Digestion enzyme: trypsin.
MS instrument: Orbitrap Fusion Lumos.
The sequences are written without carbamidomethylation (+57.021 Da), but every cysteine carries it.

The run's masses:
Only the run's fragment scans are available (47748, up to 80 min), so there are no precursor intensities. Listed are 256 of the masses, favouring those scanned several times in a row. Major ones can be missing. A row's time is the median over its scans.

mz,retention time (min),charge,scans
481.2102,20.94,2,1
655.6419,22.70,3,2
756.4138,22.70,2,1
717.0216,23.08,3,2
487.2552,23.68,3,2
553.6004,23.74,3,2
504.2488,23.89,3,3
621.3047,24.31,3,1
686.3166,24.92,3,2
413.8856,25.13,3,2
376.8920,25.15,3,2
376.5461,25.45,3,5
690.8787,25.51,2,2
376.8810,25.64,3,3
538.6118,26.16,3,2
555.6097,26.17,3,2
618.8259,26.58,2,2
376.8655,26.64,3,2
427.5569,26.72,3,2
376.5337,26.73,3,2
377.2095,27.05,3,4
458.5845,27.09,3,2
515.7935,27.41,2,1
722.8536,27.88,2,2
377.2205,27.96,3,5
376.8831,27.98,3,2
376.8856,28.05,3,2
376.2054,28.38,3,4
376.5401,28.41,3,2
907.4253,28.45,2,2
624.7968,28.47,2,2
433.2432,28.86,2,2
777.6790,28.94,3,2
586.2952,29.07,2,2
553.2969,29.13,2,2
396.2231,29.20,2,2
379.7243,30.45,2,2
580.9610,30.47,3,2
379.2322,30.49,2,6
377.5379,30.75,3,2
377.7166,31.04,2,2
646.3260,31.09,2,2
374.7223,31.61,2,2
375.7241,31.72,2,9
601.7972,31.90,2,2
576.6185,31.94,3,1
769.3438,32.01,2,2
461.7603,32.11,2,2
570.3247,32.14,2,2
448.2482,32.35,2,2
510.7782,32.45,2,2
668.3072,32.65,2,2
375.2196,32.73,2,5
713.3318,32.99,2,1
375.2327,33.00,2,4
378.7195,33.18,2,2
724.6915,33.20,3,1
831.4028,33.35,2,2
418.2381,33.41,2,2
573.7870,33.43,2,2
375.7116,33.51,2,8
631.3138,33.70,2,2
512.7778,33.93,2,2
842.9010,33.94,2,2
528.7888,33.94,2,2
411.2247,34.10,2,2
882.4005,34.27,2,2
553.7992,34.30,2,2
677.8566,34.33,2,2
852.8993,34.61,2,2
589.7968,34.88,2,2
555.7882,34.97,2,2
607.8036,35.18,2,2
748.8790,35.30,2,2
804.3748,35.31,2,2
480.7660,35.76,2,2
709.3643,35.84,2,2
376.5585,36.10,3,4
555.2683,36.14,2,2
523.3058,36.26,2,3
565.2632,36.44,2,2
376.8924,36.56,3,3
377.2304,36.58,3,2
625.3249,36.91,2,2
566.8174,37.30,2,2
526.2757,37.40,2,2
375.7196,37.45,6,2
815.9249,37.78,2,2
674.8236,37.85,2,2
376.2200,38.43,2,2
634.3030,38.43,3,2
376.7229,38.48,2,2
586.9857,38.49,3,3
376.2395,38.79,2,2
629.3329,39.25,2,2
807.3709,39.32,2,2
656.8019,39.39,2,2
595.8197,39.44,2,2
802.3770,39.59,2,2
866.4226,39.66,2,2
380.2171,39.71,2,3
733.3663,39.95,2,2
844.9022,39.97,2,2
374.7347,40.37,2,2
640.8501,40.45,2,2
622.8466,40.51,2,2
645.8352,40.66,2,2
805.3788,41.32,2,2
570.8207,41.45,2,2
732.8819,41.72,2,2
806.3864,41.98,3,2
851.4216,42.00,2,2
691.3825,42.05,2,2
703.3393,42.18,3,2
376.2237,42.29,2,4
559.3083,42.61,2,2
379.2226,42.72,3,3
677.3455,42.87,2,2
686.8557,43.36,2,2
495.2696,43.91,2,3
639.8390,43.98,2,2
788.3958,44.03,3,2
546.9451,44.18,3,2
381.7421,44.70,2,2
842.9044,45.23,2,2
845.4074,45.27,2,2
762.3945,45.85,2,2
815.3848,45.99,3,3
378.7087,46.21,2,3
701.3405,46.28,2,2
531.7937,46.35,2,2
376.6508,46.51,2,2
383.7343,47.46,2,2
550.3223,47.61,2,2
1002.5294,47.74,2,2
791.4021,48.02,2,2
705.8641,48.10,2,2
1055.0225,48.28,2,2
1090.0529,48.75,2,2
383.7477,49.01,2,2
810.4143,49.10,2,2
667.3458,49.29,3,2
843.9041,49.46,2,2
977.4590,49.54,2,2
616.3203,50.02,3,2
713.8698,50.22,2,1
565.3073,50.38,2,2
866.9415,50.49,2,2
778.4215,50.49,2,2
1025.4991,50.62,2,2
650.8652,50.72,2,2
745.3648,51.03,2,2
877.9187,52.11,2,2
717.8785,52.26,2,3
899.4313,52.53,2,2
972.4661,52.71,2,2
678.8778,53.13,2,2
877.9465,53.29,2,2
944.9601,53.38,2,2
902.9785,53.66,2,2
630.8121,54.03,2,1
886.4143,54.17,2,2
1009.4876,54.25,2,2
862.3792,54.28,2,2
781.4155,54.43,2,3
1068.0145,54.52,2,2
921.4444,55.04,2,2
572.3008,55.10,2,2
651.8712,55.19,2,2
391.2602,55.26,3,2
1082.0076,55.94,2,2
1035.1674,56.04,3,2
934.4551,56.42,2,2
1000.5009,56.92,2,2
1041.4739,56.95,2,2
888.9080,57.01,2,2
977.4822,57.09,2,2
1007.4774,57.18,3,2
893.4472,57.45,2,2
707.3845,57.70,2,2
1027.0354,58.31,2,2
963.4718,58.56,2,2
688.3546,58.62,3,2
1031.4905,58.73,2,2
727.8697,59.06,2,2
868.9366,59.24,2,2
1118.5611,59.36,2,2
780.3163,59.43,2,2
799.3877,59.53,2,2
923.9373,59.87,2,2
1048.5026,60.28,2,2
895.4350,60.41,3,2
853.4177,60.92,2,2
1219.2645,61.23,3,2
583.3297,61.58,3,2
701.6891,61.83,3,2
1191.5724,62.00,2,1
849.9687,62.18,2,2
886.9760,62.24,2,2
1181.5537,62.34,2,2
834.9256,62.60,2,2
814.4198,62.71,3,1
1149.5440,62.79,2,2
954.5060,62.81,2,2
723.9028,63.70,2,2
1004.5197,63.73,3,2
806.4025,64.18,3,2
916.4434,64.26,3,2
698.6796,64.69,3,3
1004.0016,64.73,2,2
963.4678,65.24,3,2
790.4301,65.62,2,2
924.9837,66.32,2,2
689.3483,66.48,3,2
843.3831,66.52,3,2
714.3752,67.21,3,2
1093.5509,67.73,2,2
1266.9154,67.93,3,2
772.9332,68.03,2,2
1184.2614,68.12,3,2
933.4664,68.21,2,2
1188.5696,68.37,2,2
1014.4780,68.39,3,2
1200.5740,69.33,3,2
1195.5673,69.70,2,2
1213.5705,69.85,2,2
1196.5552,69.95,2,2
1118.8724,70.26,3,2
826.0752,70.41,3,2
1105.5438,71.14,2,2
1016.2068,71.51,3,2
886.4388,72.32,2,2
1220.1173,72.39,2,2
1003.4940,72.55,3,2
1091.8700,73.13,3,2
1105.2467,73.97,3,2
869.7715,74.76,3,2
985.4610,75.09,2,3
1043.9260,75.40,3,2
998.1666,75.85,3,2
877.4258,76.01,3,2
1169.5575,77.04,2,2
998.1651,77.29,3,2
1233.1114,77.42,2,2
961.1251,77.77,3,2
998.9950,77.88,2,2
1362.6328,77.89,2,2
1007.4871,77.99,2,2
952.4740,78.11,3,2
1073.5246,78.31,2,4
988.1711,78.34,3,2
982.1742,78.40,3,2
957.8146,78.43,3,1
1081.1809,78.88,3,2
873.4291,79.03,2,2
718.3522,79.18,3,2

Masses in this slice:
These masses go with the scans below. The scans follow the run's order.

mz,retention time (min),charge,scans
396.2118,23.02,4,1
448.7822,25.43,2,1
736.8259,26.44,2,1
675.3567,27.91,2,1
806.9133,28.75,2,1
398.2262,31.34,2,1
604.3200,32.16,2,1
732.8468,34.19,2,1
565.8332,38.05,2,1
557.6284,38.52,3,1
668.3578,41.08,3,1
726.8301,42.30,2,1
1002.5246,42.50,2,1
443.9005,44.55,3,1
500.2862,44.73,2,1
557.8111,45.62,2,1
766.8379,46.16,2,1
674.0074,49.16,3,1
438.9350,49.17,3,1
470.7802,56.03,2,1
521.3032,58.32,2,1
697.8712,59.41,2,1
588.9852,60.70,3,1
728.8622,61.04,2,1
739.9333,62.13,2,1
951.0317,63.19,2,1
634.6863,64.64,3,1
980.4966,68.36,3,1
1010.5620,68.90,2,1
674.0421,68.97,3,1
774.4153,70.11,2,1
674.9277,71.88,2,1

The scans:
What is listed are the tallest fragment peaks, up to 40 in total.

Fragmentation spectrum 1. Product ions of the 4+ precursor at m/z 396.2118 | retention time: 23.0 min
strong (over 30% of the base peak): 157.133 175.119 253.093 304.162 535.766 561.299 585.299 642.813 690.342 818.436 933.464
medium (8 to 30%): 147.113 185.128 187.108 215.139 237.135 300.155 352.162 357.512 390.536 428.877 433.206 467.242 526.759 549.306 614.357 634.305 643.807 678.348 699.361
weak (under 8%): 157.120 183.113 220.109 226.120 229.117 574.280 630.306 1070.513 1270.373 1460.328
Candidate: LALDVHDKEKEER (confidence 99%)
Ion assignments: 157.133 a(2), 175.119 y(1), 185.128 b(2), 229.117 internal-LD, 237.135 internal-VH, 253.093 internal-HD, 300.155 internal-ALD, 304.162 y(2), 352.162 internal-DVH, 357.512 y(8)^3+, 390.536 y(9)^3+, 428.877 y(10)^3+, 433.206 y(3), 526.759 y(8)-H2O^2+, 535.766 y(8)^2+, 561.299 y(4), 585.299 y(9)^2+, 634.305 y(10)-NH3^2+, 642.813 y(10)^2+, 690.342 y(5), 699.361 y(11)^2+, 818.436 y(6), 933.464 y(7), 1070.513 y(8)

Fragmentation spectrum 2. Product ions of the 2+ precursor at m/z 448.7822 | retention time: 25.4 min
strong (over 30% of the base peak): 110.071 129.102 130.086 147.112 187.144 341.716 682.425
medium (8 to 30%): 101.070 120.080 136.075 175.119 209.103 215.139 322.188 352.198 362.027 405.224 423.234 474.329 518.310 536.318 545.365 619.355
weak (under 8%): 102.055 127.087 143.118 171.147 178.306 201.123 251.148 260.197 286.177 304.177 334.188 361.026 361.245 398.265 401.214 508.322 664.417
Candidate: TIHALTLK (confidence 99%)
Ion assignments: 110.071 H immonium, 129.102 y(1)-H2O, 130.086 y(1)-NH3, 147.112 y(1), 187.144 a(2), 209.103 internal-HA, 215.139 b(2), 251.148 internal-IH, 260.197 y(2), 286.177 internal-ALT, 322.188 internal-IHA, 334.188 b(3)-H2O, 341.716 y(6)^2+, 352.198 b(3), 361.245 y(3), 405.224 b(4)-H2O, 423.234 b(4), 474.329 y(4), 508.322 a(5), 518.310 b(5)-H2O, 536.318 b(5), 545.365 y(5), 619.355 b(6)-H2O, 664.417 y(6)-H2O, 682.425 y(6)

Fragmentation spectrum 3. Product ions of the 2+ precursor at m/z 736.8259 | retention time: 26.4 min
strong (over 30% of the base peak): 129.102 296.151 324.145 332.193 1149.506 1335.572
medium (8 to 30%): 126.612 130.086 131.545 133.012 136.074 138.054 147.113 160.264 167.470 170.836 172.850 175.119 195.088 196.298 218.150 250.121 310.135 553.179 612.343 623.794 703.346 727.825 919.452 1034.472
Candidate: HWDDGSN[Deamidated]SLQNAK (confidence 70%); else HWDDGSNSLQ[Deamidated]NAK (confidence 15%); else HWDDGSNSLQN[Deamidated]AK (confidence 10%)
Localization is not certain.
Ion assignments, taking the likeliest candidate: 129.102 y(1)-H2O, 130.086 y(1)-NH3, 147.113 y(1), 218.150 y(2), 296.151 a(2), 324.145 b(2), 332.193 y(3), 727.825 parent-H2O^2+, 919.452 y(9), 1034.472 y(10), 1149.506 y(11), 1335.572 y(12)

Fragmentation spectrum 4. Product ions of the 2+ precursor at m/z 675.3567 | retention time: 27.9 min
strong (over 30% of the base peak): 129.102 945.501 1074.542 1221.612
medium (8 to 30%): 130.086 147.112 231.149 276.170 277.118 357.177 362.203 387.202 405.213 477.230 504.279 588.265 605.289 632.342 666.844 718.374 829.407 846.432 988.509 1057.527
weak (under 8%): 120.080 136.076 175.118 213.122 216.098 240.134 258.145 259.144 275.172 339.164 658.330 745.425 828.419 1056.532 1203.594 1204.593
Candidate: KEFINTLQDNK (confidence 50%); else EFINTLQDNKK (confidence 30%); else KEFINLTQDNK (confidence 15%)
Ion assignments, taking the likeliest candidate: 120.080 F immonium, 129.102 y(1)-H2O, 130.086 y(1)-NH3, 147.112 y(1), 216.098 internal-NT, 240.134 b(2)-H2O, 258.145 b(2), 277.118 internal-EF, 357.177 internal-LQD, 387.202 b(3)-H2O, 405.213 b(3), 632.342 b(5), 666.844 parent-NH3^2+, 718.374 y(6), 945.501 y(8), 1203.594 b(10), 1204.593 y(10)-NH3, 1221.612 y(10)

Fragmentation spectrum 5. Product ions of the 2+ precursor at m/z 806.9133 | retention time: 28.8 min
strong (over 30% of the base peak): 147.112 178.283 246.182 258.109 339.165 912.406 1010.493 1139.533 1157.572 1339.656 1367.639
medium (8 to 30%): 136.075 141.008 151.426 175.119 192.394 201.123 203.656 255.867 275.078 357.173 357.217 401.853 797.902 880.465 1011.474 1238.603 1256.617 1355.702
Candidate: EQVVPRGEDEVEVK (confidence 98%)
Ion assignments: 147.112 y(1), 246.182 y(2), 258.109 b(2), 339.165 b(3)-H2O, 357.173 b(3), 357.217 y(3)-H2O, 797.902 parent-H2O^2+, 1010.493 b(9), 1139.533 b(10), 1157.572 y(10), 1238.603 b(11), 1339.656 a(12), 1355.702 y(12), 1367.639 b(12)

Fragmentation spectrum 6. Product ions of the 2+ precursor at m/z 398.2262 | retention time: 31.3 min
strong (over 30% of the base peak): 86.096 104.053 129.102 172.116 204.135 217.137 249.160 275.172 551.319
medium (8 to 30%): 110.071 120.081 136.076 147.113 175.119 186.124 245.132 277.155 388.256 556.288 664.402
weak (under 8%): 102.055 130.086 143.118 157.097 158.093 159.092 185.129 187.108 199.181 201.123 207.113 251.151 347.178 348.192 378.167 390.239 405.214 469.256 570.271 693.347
Candidate: MIYLAGK (confidence 50%); else MLYLAGK (confidence 50%)
I/L variants: identical fragment masses.
Ion assignments, taking the likeliest candidate: 86.096 L/I immonium, 104.053 M immonium, 129.102 y(1)-H2O, 130.086 y(1)-NH3, 136.076 Y immonium, 147.113 y(1), 185.129 internal-LA, 186.124 y(2)-H2O, 187.108 y(2)-NH3, 204.135 y(2), 217.137 a(2), 245.132 b(2), 249.160 internal-IY-CO, 275.172 y(3), 277.155 internal-IY, 348.192 internal-YLA, 388.256 y(4), 390.239 internal-IYL, 405.214 internal-YLAG, 551.319 y(5), 664.402 y(6)

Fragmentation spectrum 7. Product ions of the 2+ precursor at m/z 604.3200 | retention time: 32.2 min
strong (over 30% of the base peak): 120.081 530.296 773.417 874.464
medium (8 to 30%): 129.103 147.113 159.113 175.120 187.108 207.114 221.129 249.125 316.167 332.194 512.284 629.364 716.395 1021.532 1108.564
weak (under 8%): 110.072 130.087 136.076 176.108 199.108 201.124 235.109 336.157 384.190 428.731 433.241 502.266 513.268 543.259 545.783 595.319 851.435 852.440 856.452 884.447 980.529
Candidate: VSFTGSVPTGQK (confidence 99%)
Ion assignments: 120.081 F immonium, 129.103 y(1)-H2O, 130.087 y(1)-NH3, 147.113 y(1), 159.113 a(2), 187.108 b(2), 199.108 internal-PT, 207.114 internal-SF-CO, 221.129 internal-FT-CO, 235.109 internal-SF, 249.125 internal-FT, 316.167 b(3)-H2O, 332.194 y(3), 336.157 internal-SFT, 384.190 internal-PTGQ, 428.731 y(9)-H2O^2+, 433.241 y(4), 502.266 y(10)-H2O^2+, 512.284 y(5)-H2O, 513.268 y(5)-NH3, 530.296 y(5), 545.783 y(11)-H2O^2+, 595.319 parent-H2O^2+, 629.364 y(6), 716.395 y(7), 773.417 y(8), 856.452 y(9)-H2O, 874.464 y(9), 1021.532 y(10), 1108.564 y(11)

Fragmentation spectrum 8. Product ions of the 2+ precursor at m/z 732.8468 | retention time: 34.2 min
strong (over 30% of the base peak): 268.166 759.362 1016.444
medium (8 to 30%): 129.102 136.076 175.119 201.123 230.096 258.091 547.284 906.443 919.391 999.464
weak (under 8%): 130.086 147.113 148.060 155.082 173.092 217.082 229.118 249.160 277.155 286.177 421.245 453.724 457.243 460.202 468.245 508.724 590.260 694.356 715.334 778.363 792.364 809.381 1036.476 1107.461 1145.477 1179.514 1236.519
Candidate: ATLYPCPDTAAER (confidence 99%)
Ion assignments: 136.076 Y immonium, 155.082 b(2)-H2O, 173.092 b(2), 175.119 y(1), 217.082 internal-DT, 230.096 internal-PC-CO, 249.160 internal-LY-CO, 258.091 internal-PC, 268.166 b(3)-H2O, 277.155 internal-LY, 286.177 b(3), 460.202 y(8)^2+, 508.724 y(9)^2+, 547.284 y(5), 590.260 y(10)^2+, 759.362 y(7), 919.391 y(8), 1016.444 y(9), 1179.514 y(10)

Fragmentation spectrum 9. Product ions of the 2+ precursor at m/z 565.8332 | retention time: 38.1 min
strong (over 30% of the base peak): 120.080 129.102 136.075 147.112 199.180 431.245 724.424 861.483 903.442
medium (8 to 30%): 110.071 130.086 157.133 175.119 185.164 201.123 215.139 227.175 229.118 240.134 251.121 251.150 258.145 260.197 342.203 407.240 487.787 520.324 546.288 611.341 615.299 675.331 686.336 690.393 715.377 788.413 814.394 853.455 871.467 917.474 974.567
Candidate: GVIHLSTYLK (confidence 99%)
Ion assignments: 110.071 H immonium, 129.102 a(2), 130.086 y(1)-NH3, 136.075 Y immonium, 147.112 y(1), 201.123 internal-LS, 251.150 internal-IH, 260.197 y(2), 407.240 b(4), 431.245 y(7)^2+, 487.787 y(8)^2+, 520.324 b(5), 611.341 y(5), 690.393 b(7)-H2O, 724.424 y(6), 853.455 b(8)-H2O, 861.483 y(7), 871.467 b(8), 974.567 y(8)

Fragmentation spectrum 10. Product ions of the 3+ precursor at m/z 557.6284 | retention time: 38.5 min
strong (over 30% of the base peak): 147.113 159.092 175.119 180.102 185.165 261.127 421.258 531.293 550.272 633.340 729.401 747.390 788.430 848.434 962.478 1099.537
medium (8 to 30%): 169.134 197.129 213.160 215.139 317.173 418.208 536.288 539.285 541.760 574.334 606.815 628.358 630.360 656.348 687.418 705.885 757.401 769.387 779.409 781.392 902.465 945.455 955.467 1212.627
Candidate: LM[Oxidation]VVLHNTNPN[Deamidated]FVR (confidence 99%)
Ion assignments: 175.119 y(1), 185.165 internal-VL-CO, 197.129 b(2)-CH4SO, 213.160 internal-VL, 261.127 b(2), 317.173 y(5)^2+, 421.258 y(3), 536.288 y(4), 541.760 y(9)-NH3^2+, 550.272 y(9)^2+, 606.815 y(10)^2+, 633.340 y(5), 656.348 y(11)^2+, 705.885 y(12)^2+, 747.390 y(6), 779.409 y(13)^2+, 848.434 y(7), 945.455 y(8)-NH3, 962.478 y(8), 1099.537 y(9), 1212.627 y(10)

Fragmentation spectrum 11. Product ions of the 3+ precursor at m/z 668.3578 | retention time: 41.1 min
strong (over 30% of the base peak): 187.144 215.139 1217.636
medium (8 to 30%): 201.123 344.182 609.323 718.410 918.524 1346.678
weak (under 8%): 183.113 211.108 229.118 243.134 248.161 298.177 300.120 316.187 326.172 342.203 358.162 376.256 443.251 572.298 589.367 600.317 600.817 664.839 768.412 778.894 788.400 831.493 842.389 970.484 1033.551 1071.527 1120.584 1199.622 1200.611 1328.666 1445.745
Candidate: TITLEVEPSDSIENVKTK (confidence 99%)
Ion assignments: 183.113 internal-SI-H2O, 187.144 a(2), 201.123 internal-SI, 211.108 internal-EV-H2O, 215.139 b(2), 229.118 internal-EV, 243.134 internal-LE, 248.161 y(2), 298.177 b(3)-H2O, 300.120 internal-PSD, 316.187 b(3), 326.172 internal-VEP, 342.203 internal-LEV, 344.182 internal-TLE, 358.162 internal-EVE, 376.256 y(3), 443.251 internal-TLEV, 589.367 y(5), 600.317 y(11)-H2O^2+, 600.817 y(11)-H2O^2+ isotope, 609.323 y(11)^2+, 664.839 y(12)-H2O^2+, 718.410 y(6), 768.412 b(7)-H2O, 778.894 y(14)-H2O^2+, 831.493 y(7), 918.524 y(8), 1033.551 y(9), 1120.584 y(10), 1199.622 y(11)-H2O, 1200.611 y(11)-NH3, 1217.636 y(11), 1328.666 y(12)-H2O, 1346.678 y(12), 1445.745 y(13)

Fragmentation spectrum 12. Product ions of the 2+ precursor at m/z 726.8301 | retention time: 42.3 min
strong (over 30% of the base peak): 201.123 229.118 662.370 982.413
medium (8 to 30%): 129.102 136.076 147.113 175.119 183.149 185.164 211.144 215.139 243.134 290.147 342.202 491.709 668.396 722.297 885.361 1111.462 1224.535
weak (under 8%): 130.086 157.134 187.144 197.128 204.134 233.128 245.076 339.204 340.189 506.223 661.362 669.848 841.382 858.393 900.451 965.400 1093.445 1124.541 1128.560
Candidate: DILEPYSETDN[Deamidated]R (confidence 99%)
Ion assignments: 136.076 Y immonium, 175.119 y(1), 201.123 a(2), 215.139 internal-LE-CO, 229.118 b(2), 243.134 internal-LE, 290.147 y(2), 340.189 internal-LEP, 342.202 b(3), 491.709 y(8)^2+, 506.223 y(4), 722.297 y(6), 885.361 y(7), 982.413 y(8), 1093.445 y(9)-H2O, 1111.462 y(9), 1224.535 y(10)

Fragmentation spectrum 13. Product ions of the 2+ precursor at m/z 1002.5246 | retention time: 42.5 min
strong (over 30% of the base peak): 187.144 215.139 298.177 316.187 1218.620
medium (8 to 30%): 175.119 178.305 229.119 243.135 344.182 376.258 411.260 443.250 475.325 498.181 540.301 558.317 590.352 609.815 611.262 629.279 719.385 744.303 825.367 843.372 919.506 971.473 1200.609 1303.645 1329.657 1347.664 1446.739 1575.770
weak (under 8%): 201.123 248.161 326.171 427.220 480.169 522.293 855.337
Compared with scan 11, the neutral mass is about 0.98 Da heavier. Shared peaks include that scan's b(2), b(3), y(2) and y(3). Shifted by that mass, divided by the ion's charge: that scan's y(5) to 590.352, y(6) to 719.385, y(8) to 919.506, y(11) to 1218.620, y(11)^2+ to 609.815.
Candidate: TITLEVEPSDSIEN[Deamidated]VKTK (confidence 99%)
Ion assignments: 187.144 a(2), 201.123 internal-SI, 215.139 b(2), 229.119 internal-EV, 243.135 internal-LE, 248.161 y(2), 298.177 b(3)-H2O, 316.187 b(3), 326.171 internal-VEP, 344.182 internal-TLE, 376.258 y(3), 411.260 b(4)-H2O, 443.250 internal-TLEV, 475.325 y(4), 540.301 b(5)-H2O, 558.317 b(5), 590.352 y(5), 609.815 y(11)^2+, 629.279 internal-PSDSIE, 719.385 y(6), 919.506 y(8), 1200.609 y(11)-H2O, 1218.620 y(11), 1329.657 y(12)-H2O, 1347.664 y(12), 1446.739 y(13), 1575.770 y(14)

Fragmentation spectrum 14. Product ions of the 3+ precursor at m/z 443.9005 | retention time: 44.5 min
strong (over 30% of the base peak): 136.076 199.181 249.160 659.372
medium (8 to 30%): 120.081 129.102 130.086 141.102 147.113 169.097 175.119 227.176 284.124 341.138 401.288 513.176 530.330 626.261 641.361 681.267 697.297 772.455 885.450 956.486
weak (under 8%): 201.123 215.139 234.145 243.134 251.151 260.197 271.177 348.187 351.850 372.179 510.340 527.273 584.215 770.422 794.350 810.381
Candidate: LYPADMQ[Deamidated]HLLK (confidence 98%)
Ion assignments: 129.102 y(1)-H2O, 130.086 y(1)-NH3, 136.076 Y immonium, 147.113 y(1), 249.160 a(2), 260.197 y(2), 284.124 internal-PAD, 351.850 y(9)^3+, 510.340 y(4), 513.176 internal-DMQ[Deamidated]H, 527.273 y(9)^2+, 681.267 internal-PADMQ[Deamidated]H, 770.422 y(6), 885.450 y(7), 956.486 y(8)

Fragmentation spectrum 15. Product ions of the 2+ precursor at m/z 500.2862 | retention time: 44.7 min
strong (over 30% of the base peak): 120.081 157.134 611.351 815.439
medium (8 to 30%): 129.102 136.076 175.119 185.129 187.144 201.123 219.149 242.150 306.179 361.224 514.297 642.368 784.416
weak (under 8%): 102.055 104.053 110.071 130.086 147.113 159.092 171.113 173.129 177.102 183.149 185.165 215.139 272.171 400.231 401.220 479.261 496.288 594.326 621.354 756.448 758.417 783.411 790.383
Candidate: ALGFPLERP (confidence 99%)
Ion assignments: 102.055 E immonium, 120.081 F immonium, 157.134 a(2), 171.113 internal-LG, 185.129 b(2), 242.150 b(3), 272.171 y(2), 306.179 y(5)^2+, 496.288 y(4)-H2O, 514.297 y(4), 594.326 y(5)-NH3, 611.351 y(5), 758.417 y(6), 815.439 y(7)

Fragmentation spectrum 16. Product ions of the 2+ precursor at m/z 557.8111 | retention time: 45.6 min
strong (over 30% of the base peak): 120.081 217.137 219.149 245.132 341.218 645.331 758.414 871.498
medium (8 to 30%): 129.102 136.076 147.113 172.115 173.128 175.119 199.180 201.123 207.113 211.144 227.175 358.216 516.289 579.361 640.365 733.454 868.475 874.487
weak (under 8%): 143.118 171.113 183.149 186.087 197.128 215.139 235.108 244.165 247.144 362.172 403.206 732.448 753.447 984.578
Candidate: FVN[Deamidated]LGIEPPK (confidence 99%)
Ion assignments: 120.081 F immonium, 129.102 y(1)-H2O, 147.113 y(1), 219.149 a(2), 244.165 y(2), 247.144 b(2), 341.218 y(3), 362.172 b(3), 640.365 y(6), 753.447 y(7), 868.475 y(8)

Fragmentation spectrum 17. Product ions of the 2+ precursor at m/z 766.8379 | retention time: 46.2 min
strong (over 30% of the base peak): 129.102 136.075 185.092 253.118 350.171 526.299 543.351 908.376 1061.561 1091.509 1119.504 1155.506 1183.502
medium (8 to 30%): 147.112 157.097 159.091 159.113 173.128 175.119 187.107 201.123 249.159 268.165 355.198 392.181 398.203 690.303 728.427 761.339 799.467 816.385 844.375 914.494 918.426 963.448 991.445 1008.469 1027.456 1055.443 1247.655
Candidate: FRCPEAM[Oxidation]FQPSF (confidence 99%)
Ion assignments: 253.118 y(2), 350.171 y(3), 690.303 b(5), 761.339 b(6), 844.375 b(7)-CH4SO, 908.376 b(7), 991.445 b(8)-CH4SO, 1055.443 b(8), 1119.504 b(9)-CH4SO, 1155.506 a(9), 1183.502 b(9)

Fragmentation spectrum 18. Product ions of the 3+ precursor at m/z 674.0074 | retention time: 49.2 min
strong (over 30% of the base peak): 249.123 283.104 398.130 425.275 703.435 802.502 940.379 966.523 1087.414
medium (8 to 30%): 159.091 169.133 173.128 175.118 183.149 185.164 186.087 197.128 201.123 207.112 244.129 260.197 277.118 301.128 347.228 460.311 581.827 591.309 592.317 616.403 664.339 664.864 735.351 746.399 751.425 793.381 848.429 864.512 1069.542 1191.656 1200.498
Candidate: EGNDLYHEM[Oxidation]IVSGVISLK (confidence 99%)
Ion assignments: 173.128 internal-IS-CO, 201.123 internal-IS, 244.129 internal-VSG, 260.197 y(2), 283.104 b(3)-H2O, 301.128 internal-YH, 347.228 y(3), 398.130 b(4)-H2O, 460.311 y(4), 616.403 y(6), 664.864 y(12)^2+, 703.435 y(7), 746.399 y(13)^2+, 802.502 y(8), 940.379 b(8)-H2O, 1087.414 b(9)-H2O, 1191.656 y(11), 1200.498 b(10)-H2O

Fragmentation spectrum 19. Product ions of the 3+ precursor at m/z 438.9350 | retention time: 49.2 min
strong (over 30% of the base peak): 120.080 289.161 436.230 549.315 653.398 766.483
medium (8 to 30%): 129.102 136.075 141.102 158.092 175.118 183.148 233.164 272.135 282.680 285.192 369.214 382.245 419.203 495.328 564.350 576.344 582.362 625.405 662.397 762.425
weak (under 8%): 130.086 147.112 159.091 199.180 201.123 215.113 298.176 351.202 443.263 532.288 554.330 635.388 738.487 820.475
Candidate: KGVPISAILFGGR (confidence 99%)
Ion assignments: 120.080 F immonium, 158.092 y(1)-NH3, 175.118 y(1), 201.123 internal-IS, 215.113 y(2)-NH3, 272.135 y(3)-NH3, 282.680 b(6)-H2O^2+, 285.192 b(3), 289.161 y(3), 298.176 internal-PIS, 369.214 internal-PISA, 382.245 b(4), 419.203 y(4)-NH3, 436.230 y(4), 495.328 b(5), 532.288 y(5)-NH3, 549.315 y(5), 564.350 b(6)-H2O, 582.362 b(6), 625.405 a(7), 635.388 b(7)-H2O, 653.398 b(7), 662.397 y(6), 738.487 a(8), 766.483 b(8), 820.475 y(8)

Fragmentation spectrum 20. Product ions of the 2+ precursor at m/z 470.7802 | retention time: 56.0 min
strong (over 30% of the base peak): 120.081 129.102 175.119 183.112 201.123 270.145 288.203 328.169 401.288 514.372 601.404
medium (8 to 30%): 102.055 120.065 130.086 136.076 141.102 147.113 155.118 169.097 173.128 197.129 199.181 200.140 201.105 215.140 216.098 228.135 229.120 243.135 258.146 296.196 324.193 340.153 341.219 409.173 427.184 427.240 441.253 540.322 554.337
Candidate: [Gln->pyro-Glu]-QEVSLLIR (confidence 55%)
Ion assignments: 102.055 E immonium, 175.119 y(1), 288.203 y(2), 340.153 b(3), 401.288 y(3), 409.173 b(4)-H2O, 427.184 b(4), 514.372 y(4), 601.404 y(5)

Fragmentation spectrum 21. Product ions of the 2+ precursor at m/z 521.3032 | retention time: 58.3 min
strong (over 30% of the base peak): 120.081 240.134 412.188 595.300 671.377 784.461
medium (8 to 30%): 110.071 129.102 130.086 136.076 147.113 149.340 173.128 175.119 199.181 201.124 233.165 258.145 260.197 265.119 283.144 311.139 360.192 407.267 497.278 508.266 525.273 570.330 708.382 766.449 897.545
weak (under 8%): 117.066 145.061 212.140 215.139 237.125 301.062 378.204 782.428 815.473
Candidate: GSILTYFLK (confidence 99%)
Ion assignments: 117.066 a(2), 120.081 F immonium, 129.102 y(1)-H2O, 130.086 y(1)-NH3, 136.076 Y immonium, 145.061 b(2), 147.113 y(1), 173.128 internal-SI-CO, 201.124 internal-SI, 215.139 internal-LT, 237.125 internal-TY-CO, 240.134 b(3)-H2O, 258.145 b(3), 260.197 y(2), 265.119 internal-TY, 283.144 internal-YF-CO, 311.139 internal-YF, 360.192 internal-LTY-H2O, 378.204 internal-LTY, 407.267 y(3), 412.188 internal-TYF, 525.273 internal-LTYF, 570.330 y(4), 671.377 y(5), 766.449 y(6)-H2O, 784.461 y(6), 897.545 y(7)

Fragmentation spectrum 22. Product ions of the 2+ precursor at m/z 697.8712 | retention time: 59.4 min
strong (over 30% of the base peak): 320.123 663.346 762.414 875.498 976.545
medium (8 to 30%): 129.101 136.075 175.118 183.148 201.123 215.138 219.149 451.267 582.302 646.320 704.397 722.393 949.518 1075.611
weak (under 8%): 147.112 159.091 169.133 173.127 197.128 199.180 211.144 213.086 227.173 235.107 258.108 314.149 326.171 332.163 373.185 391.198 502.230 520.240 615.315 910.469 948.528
Candidate: GN[Deamidated]FVTLVPDLYR (confidence 98%)
Ion assignments: 136.075 Y immonium, 169.133 internal-VP-CO, 173.127 internal-VT-CO, 175.118 y(1), 197.128 internal-VP, 201.123 internal-VT, 213.086 internal-PD, 215.138 internal-TL, 320.123 b(3), 326.171 internal-PDL, 451.267 y(3), 502.230 b(5)-H2O, 520.240 b(5), 615.315 b(6)-H2O, 646.320 y(5)-NH3, 663.346 y(5), 762.414 y(6), 875.498 y(7), 976.545 y(8), 1075.611 y(9)

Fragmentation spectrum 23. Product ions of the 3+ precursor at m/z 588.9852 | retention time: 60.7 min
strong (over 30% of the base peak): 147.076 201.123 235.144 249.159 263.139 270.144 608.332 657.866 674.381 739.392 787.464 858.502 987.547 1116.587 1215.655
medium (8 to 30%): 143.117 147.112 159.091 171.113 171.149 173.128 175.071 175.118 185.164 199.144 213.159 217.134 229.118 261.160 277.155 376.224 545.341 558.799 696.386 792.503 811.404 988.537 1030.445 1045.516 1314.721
Candidate: SSLYVVEEALEELRK (confidence 99%)
Ion assignments: 147.076 a(2), 147.112 y(1), 171.149 internal-VV-CO, 173.128 internal-SL-CO, 175.071 b(2), 199.144 internal-VV, 201.123 internal-SL, 229.118 internal-VE, 235.144 internal-YV-CO, 249.159 internal-LY-CO, 263.139 internal-YV, 270.144 b(3)-H2O, 277.155 internal-LY, 376.224 internal-LYV, 545.341 y(4), 558.799 y(9)^2+, 608.332 y(10)^2+, 657.866 y(11)^2+, 674.381 y(5), 739.392 y(12)^2+, 787.464 y(6), 858.502 y(7), 987.547 y(8), 1116.587 y(9), 1215.655 y(10), 1314.721 y(11)

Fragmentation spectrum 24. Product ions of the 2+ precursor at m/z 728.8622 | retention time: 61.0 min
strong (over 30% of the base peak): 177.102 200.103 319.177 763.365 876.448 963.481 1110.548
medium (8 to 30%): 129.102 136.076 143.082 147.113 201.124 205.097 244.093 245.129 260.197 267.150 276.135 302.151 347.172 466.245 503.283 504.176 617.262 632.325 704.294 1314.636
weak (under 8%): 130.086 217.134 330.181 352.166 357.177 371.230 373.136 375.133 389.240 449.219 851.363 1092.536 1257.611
Candidate: AAGFFAVM[Oxidation]EQELK (confidence 99%)
Ion assignments: 129.102 y(1)-H2O, 130.086 y(1)-NH3, 143.082 b(2), 147.113 y(1), 177.102 internal-GF-CO, 200.103 b(3), 205.097 internal-GF, 260.197 y(2), 276.135 internal-AGF, 319.177 a(4), 347.172 b(4), 352.166 internal-GFF, 371.230 y(3)-H2O, 389.240 y(3), 963.481 y(8), 1092.536 y(9)-H2O, 1110.548 y(9), 1257.611 y(10), 1314.636 y(11)

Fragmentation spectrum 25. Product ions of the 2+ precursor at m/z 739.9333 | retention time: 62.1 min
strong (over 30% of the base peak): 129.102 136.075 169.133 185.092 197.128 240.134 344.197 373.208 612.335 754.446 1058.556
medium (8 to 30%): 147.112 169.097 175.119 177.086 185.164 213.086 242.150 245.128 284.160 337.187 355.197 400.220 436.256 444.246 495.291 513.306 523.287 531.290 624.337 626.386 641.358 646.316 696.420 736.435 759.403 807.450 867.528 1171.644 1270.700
Candidate: LQTGLQLIPAAPVSA (confidence 99%)
Ion assignments: 177.086 y(2), 240.134 internal-PAA, 242.150 b(2), 284.160 internal-PVS, 337.187 internal-PAAP, 355.197 y(4)-H2O, 373.208 y(4), 400.220 b(4), 436.256 internal-PAAPV, 444.246 y(5), 495.291 b(5)-H2O, 513.306 b(5), 523.287 internal-PAAPVS, 612.335 y(7), 624.337 b(6)-NH3, 641.358 b(6), 736.435 b(7)-H2O, 754.446 b(7), 867.528 b(8)

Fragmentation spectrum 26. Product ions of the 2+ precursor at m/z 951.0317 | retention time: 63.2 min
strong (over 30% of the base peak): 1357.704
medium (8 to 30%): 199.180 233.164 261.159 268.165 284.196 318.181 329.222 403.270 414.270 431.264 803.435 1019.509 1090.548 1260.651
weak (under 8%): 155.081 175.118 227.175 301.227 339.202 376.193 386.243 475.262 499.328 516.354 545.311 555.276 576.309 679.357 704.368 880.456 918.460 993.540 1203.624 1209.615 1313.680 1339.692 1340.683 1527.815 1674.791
Candidate: LFLGLPGLATDVQTVSNR (confidence 99%)
Ion assignments: 155.081 internal-PG, 175.118 y(1), 233.164 a(2), 261.159 b(2), 268.165 internal-GLP, 284.196 internal-LGL, 318.181 internal-FLG, 339.202 internal-PGLA, 376.193 y(3), 403.270 a(4), 431.264 b(4), 475.262 y(4), 555.276 internal-PGLATD, 576.309 y(5), 679.357 y(13)^2+, 704.368 y(6), 803.435 y(7), 918.460 y(8), 1019.509 y(9), 1090.548 y(10), 1203.624 y(11), 1260.651 y(12), 1339.692 y(13)-H2O, 1340.683 y(13)-NH3, 1357.704 y(13), 1527.815 y(15)

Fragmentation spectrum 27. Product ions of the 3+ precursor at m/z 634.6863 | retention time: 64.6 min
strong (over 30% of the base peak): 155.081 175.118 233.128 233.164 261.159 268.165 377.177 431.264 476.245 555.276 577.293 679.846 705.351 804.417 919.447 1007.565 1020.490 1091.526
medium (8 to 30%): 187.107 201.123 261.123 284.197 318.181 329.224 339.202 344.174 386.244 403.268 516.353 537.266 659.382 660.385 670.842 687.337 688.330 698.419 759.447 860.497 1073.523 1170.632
Against scan 26, this peptide measures about 0.99 Da heavier. The peaks in common include scan 26's b(2), b(4) and y(1). Moved by the same mass: that scan's y(3) to 377.177, y(4) to 476.245, y(5) to 577.293, y(6) to 705.351, y(7) to 804.417.
Candidate: LFLGLPGLATDVQTVSN[Deamidated]R (confidence 98%)
Ion assignments: 155.081 internal-PG, 175.118 y(1), 187.107 internal-VS, 201.123 internal-TV, 233.164 a(2), 261.159 b(2), 268.165 internal-GLP, 284.197 internal-LGL, 318.181 internal-FLG, 339.202 internal-PGLA, 344.174 y(6)-H2O^2+, 377.177 y(3), 403.268 a(4), 431.264 b(4), 476.245 y(4), 537.266 y(10)-H2O^2+, 555.276 internal-PGLATD, 577.293 y(5), 670.842 y(13)-H2O^2+, 679.846 y(13)^2+, 687.337 y(6)-H2O, 688.330 y(6)-NH3, 698.419 b(7), 705.351 y(6), 804.417 y(7), 919.447 y(8), 1020.490 y(9), 1073.523 y(10)-H2O, 1091.526 y(10)

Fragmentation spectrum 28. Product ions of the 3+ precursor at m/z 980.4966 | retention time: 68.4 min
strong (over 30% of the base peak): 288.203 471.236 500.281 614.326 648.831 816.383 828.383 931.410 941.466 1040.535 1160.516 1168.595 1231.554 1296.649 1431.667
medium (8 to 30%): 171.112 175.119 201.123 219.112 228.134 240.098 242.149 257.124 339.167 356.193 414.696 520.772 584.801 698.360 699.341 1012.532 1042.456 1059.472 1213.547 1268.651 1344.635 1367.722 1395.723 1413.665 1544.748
Candidate: RPTDTQELVQQVLSLATQDSDNPDLR (confidence 99%)
Ion assignments: 175.119 y(1), 201.123 internal-LS, 228.134 internal-VQ, 257.124 internal-QQ, 288.203 y(2), 356.193 internal-VQQ, 414.696 b(7)^2+, 471.236 b(8)^2+, 500.281 y(4), 520.772 b(9)^2+, 584.801 b(10)^2+, 614.326 y(5), 648.831 b(11)^2+, 698.360 b(12)^2+, 699.341 b(6), 816.383 y(7), 828.383 b(7), 931.410 y(8), 941.466 b(8), 1040.535 b(9), 1059.472 y(9), 1160.516 y(10), 1168.595 b(10), 1213.547 y(11)-H2O, 1231.554 y(11), 1268.651 a(11), 1296.649 b(11), 1344.635 y(12), 1367.722 a(12), 1395.723 b(12), 1413.665 y(13)-H2O, 1431.667 y(13), 1544.748 y(14)

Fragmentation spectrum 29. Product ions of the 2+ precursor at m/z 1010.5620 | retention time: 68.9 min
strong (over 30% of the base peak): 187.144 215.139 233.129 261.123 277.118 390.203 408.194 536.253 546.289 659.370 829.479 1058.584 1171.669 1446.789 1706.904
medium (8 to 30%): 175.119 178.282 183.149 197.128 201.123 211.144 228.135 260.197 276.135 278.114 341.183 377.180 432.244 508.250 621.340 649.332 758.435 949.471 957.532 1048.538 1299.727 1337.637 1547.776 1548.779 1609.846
Candidate: TLVPYFQLTQAVLNGDLK (confidence 99%)
Ion assignments: 187.144 a(2), 197.128 b(2)-H2O, 215.139 b(2), 228.135 internal-LN, 233.129 internal-PY-CO, 260.197 y(2), 261.123 internal-PY, 276.135 internal-FQ, 408.194 internal-PYF, 432.244 y(4), 536.253 internal-PYFQ, 546.289 y(5), 649.332 internal-PYFQL, 659.370 y(6), 758.435 y(7), 829.479 y(8), 957.532 y(9), 1058.584 y(10), 1171.669 y(11), 1299.727 y(12), 1446.789 y(13), 1609.846 y(14), 1706.904 y(15)

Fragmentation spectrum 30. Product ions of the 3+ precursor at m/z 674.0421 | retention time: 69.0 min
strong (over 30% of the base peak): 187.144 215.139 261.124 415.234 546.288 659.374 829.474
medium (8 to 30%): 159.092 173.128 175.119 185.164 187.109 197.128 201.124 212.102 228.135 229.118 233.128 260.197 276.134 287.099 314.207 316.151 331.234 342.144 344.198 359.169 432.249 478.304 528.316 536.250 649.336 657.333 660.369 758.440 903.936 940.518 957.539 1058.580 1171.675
Same neutral mass as scan 29, in a different charge state and at about the same time. Shared peaks include scan 29's y(4), y(5), y(6), y(7), y(8), y(9), y(10) and y(11).
Candidate: TLVPYFQLTQAVLNGDLK (confidence 99%)
Ion assignments: 187.144 a(2), 197.128 b(2)-H2O, 201.124 internal-DL-CO, 215.139 b(2), 228.135 internal-LN, 229.118 internal-DL, 233.128 internal-PY-CO, 260.197 y(2), 261.124 internal-PY, 276.134 internal-FQ, 287.099 internal-NGD, 314.207 b(3), 432.249 y(4), 536.250 internal-PYFQ, 546.288 y(5), 649.336 internal-PYFQL, 659.374 y(6), 758.440 y(7), 829.474 y(8), 940.518 y(9)-NH3, 957.539 y(9), 1058.580 y(10), 1171.675 y(11)

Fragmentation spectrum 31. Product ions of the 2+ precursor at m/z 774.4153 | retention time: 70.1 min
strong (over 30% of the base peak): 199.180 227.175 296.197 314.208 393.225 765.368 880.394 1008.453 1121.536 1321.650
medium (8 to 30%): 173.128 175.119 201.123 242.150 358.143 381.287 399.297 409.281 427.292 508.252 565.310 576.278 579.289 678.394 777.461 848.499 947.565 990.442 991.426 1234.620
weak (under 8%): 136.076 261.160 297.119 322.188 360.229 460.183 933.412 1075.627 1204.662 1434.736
Candidate: ILSLIQDWADAFR (confidence 99%)
Ion assignments: 173.128 internal-LS-CO, 175.119 y(1), 199.180 a(2), 201.123 internal-LS, 227.175 b(2), 242.150 internal-IQ, 296.197 b(3)-H2O, 314.208 b(3), 322.188 y(2), 393.225 y(3), 399.297 a(4), 409.281 b(4)-H2O, 427.292 b(4), 508.252 y(4), 579.289 y(5), 765.368 y(6), 880.394 y(7), 990.442 y(8)-H2O, 991.426 y(8)-NH3, 1008.453 y(8), 1121.536 y(9), 1234.620 y(10), 1321.650 y(11), 1434.736 y(12)
Likely interfering peptide: QGQYVPMEIAEQVAVIYAGVR, 3+, precursor 774.41. Ions: 565.310 y(5), 576.278 b(5), 678.394 y(6), 777.461 y(7), 848.499 y(8), 933.412 b(8), 947.565 y(9), 1075.627 y(10), 1204.662 y(11)

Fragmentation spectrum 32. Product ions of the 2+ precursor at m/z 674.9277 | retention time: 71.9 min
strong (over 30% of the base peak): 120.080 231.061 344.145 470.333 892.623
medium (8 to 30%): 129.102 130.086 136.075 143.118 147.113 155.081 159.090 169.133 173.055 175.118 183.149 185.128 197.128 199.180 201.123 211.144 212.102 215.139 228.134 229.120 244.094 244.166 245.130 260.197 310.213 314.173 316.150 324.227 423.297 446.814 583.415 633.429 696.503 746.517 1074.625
Candidate: DDLLPVLLPILK (confidence 99%)
Ion assignments: 129.102 y(1)-H2O, 130.086 y(1)-NH3, 147.113 y(1), 169.133 internal-PV-CO, 183.149 internal-LP-CO, 197.128 internal-PV, 201.123 internal-DL-CO, 211.144 internal-LP, 229.120 internal-DL, 231.061 b(2), 260.197 y(2), 310.213 internal-LPV, 316.150 a(3), 324.227 internal-LLP, 344.145 b(3), 423.297 internal-LLPV, 446.814 y(8)^2+, 470.333 y(4), 583.415 y(5), 633.429 internal-PVLLPI, 696.503 y(6), 892.623 y(8)

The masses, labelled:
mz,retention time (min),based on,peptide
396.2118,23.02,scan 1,LALDVHDKEKEER
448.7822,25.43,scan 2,TIHALTLK
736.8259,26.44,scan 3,HWDDGSN[Deamidated]SLQNAK (site uncertain)
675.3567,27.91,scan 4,KEFINTLQDNK (uncertain)
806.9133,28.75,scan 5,EQVVPRGEDEVEVK
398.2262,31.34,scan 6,MIYLAGK (I or L uncertain)
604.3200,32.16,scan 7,VSFTGSVPTGQK
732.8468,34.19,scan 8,ATLYPCPDTAAER
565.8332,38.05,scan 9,GVIHLSTYLK
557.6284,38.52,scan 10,LM[Oxidation]VVLHNTNPN[Deamidated]FVR
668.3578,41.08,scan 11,TITLEVEPSDSIENVKTK
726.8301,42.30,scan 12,DILEPYSETDN[Deamidated]R
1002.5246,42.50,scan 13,TITLEVEPSDSIEN[Deamidated]VKTK
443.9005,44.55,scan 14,LYPADMQ[Deamidated]HLLK
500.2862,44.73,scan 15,ALGFPLERP
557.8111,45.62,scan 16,FVN[Deamidated]LGIEPPK
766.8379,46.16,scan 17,FRCPEAM[Oxidation]FQPSF
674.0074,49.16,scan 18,EGNDLYHEM[Oxidation]IVSGVISLK
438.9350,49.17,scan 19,KGVPISAILFGGR
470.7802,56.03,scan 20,[Gln->pyro-Glu]-QEVSLLIR (uncertain)
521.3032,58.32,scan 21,GSILTYFLK
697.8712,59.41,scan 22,GN[Deamidated]FVTLVPDLYR
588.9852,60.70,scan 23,SSLYVVEEALEELRK
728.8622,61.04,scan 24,AAGFFAVM[Oxidation]EQELK
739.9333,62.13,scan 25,LQTGLQLIPAAPVSA
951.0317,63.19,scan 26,LFLGLPGLATDVQTVSNR
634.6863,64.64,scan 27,LFLGLPGLATDVQTVSN[Deamidated]R
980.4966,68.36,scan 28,RPTDTQELVQQVLSLATQDSDNPDLR
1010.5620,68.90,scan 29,TLVPYFQLTQAVLNGDLK
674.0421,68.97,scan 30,TLVPYFQLTQAVLNGDLK
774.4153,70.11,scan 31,ILSLIQDWADAFR
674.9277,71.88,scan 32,DDLLPVLLPILK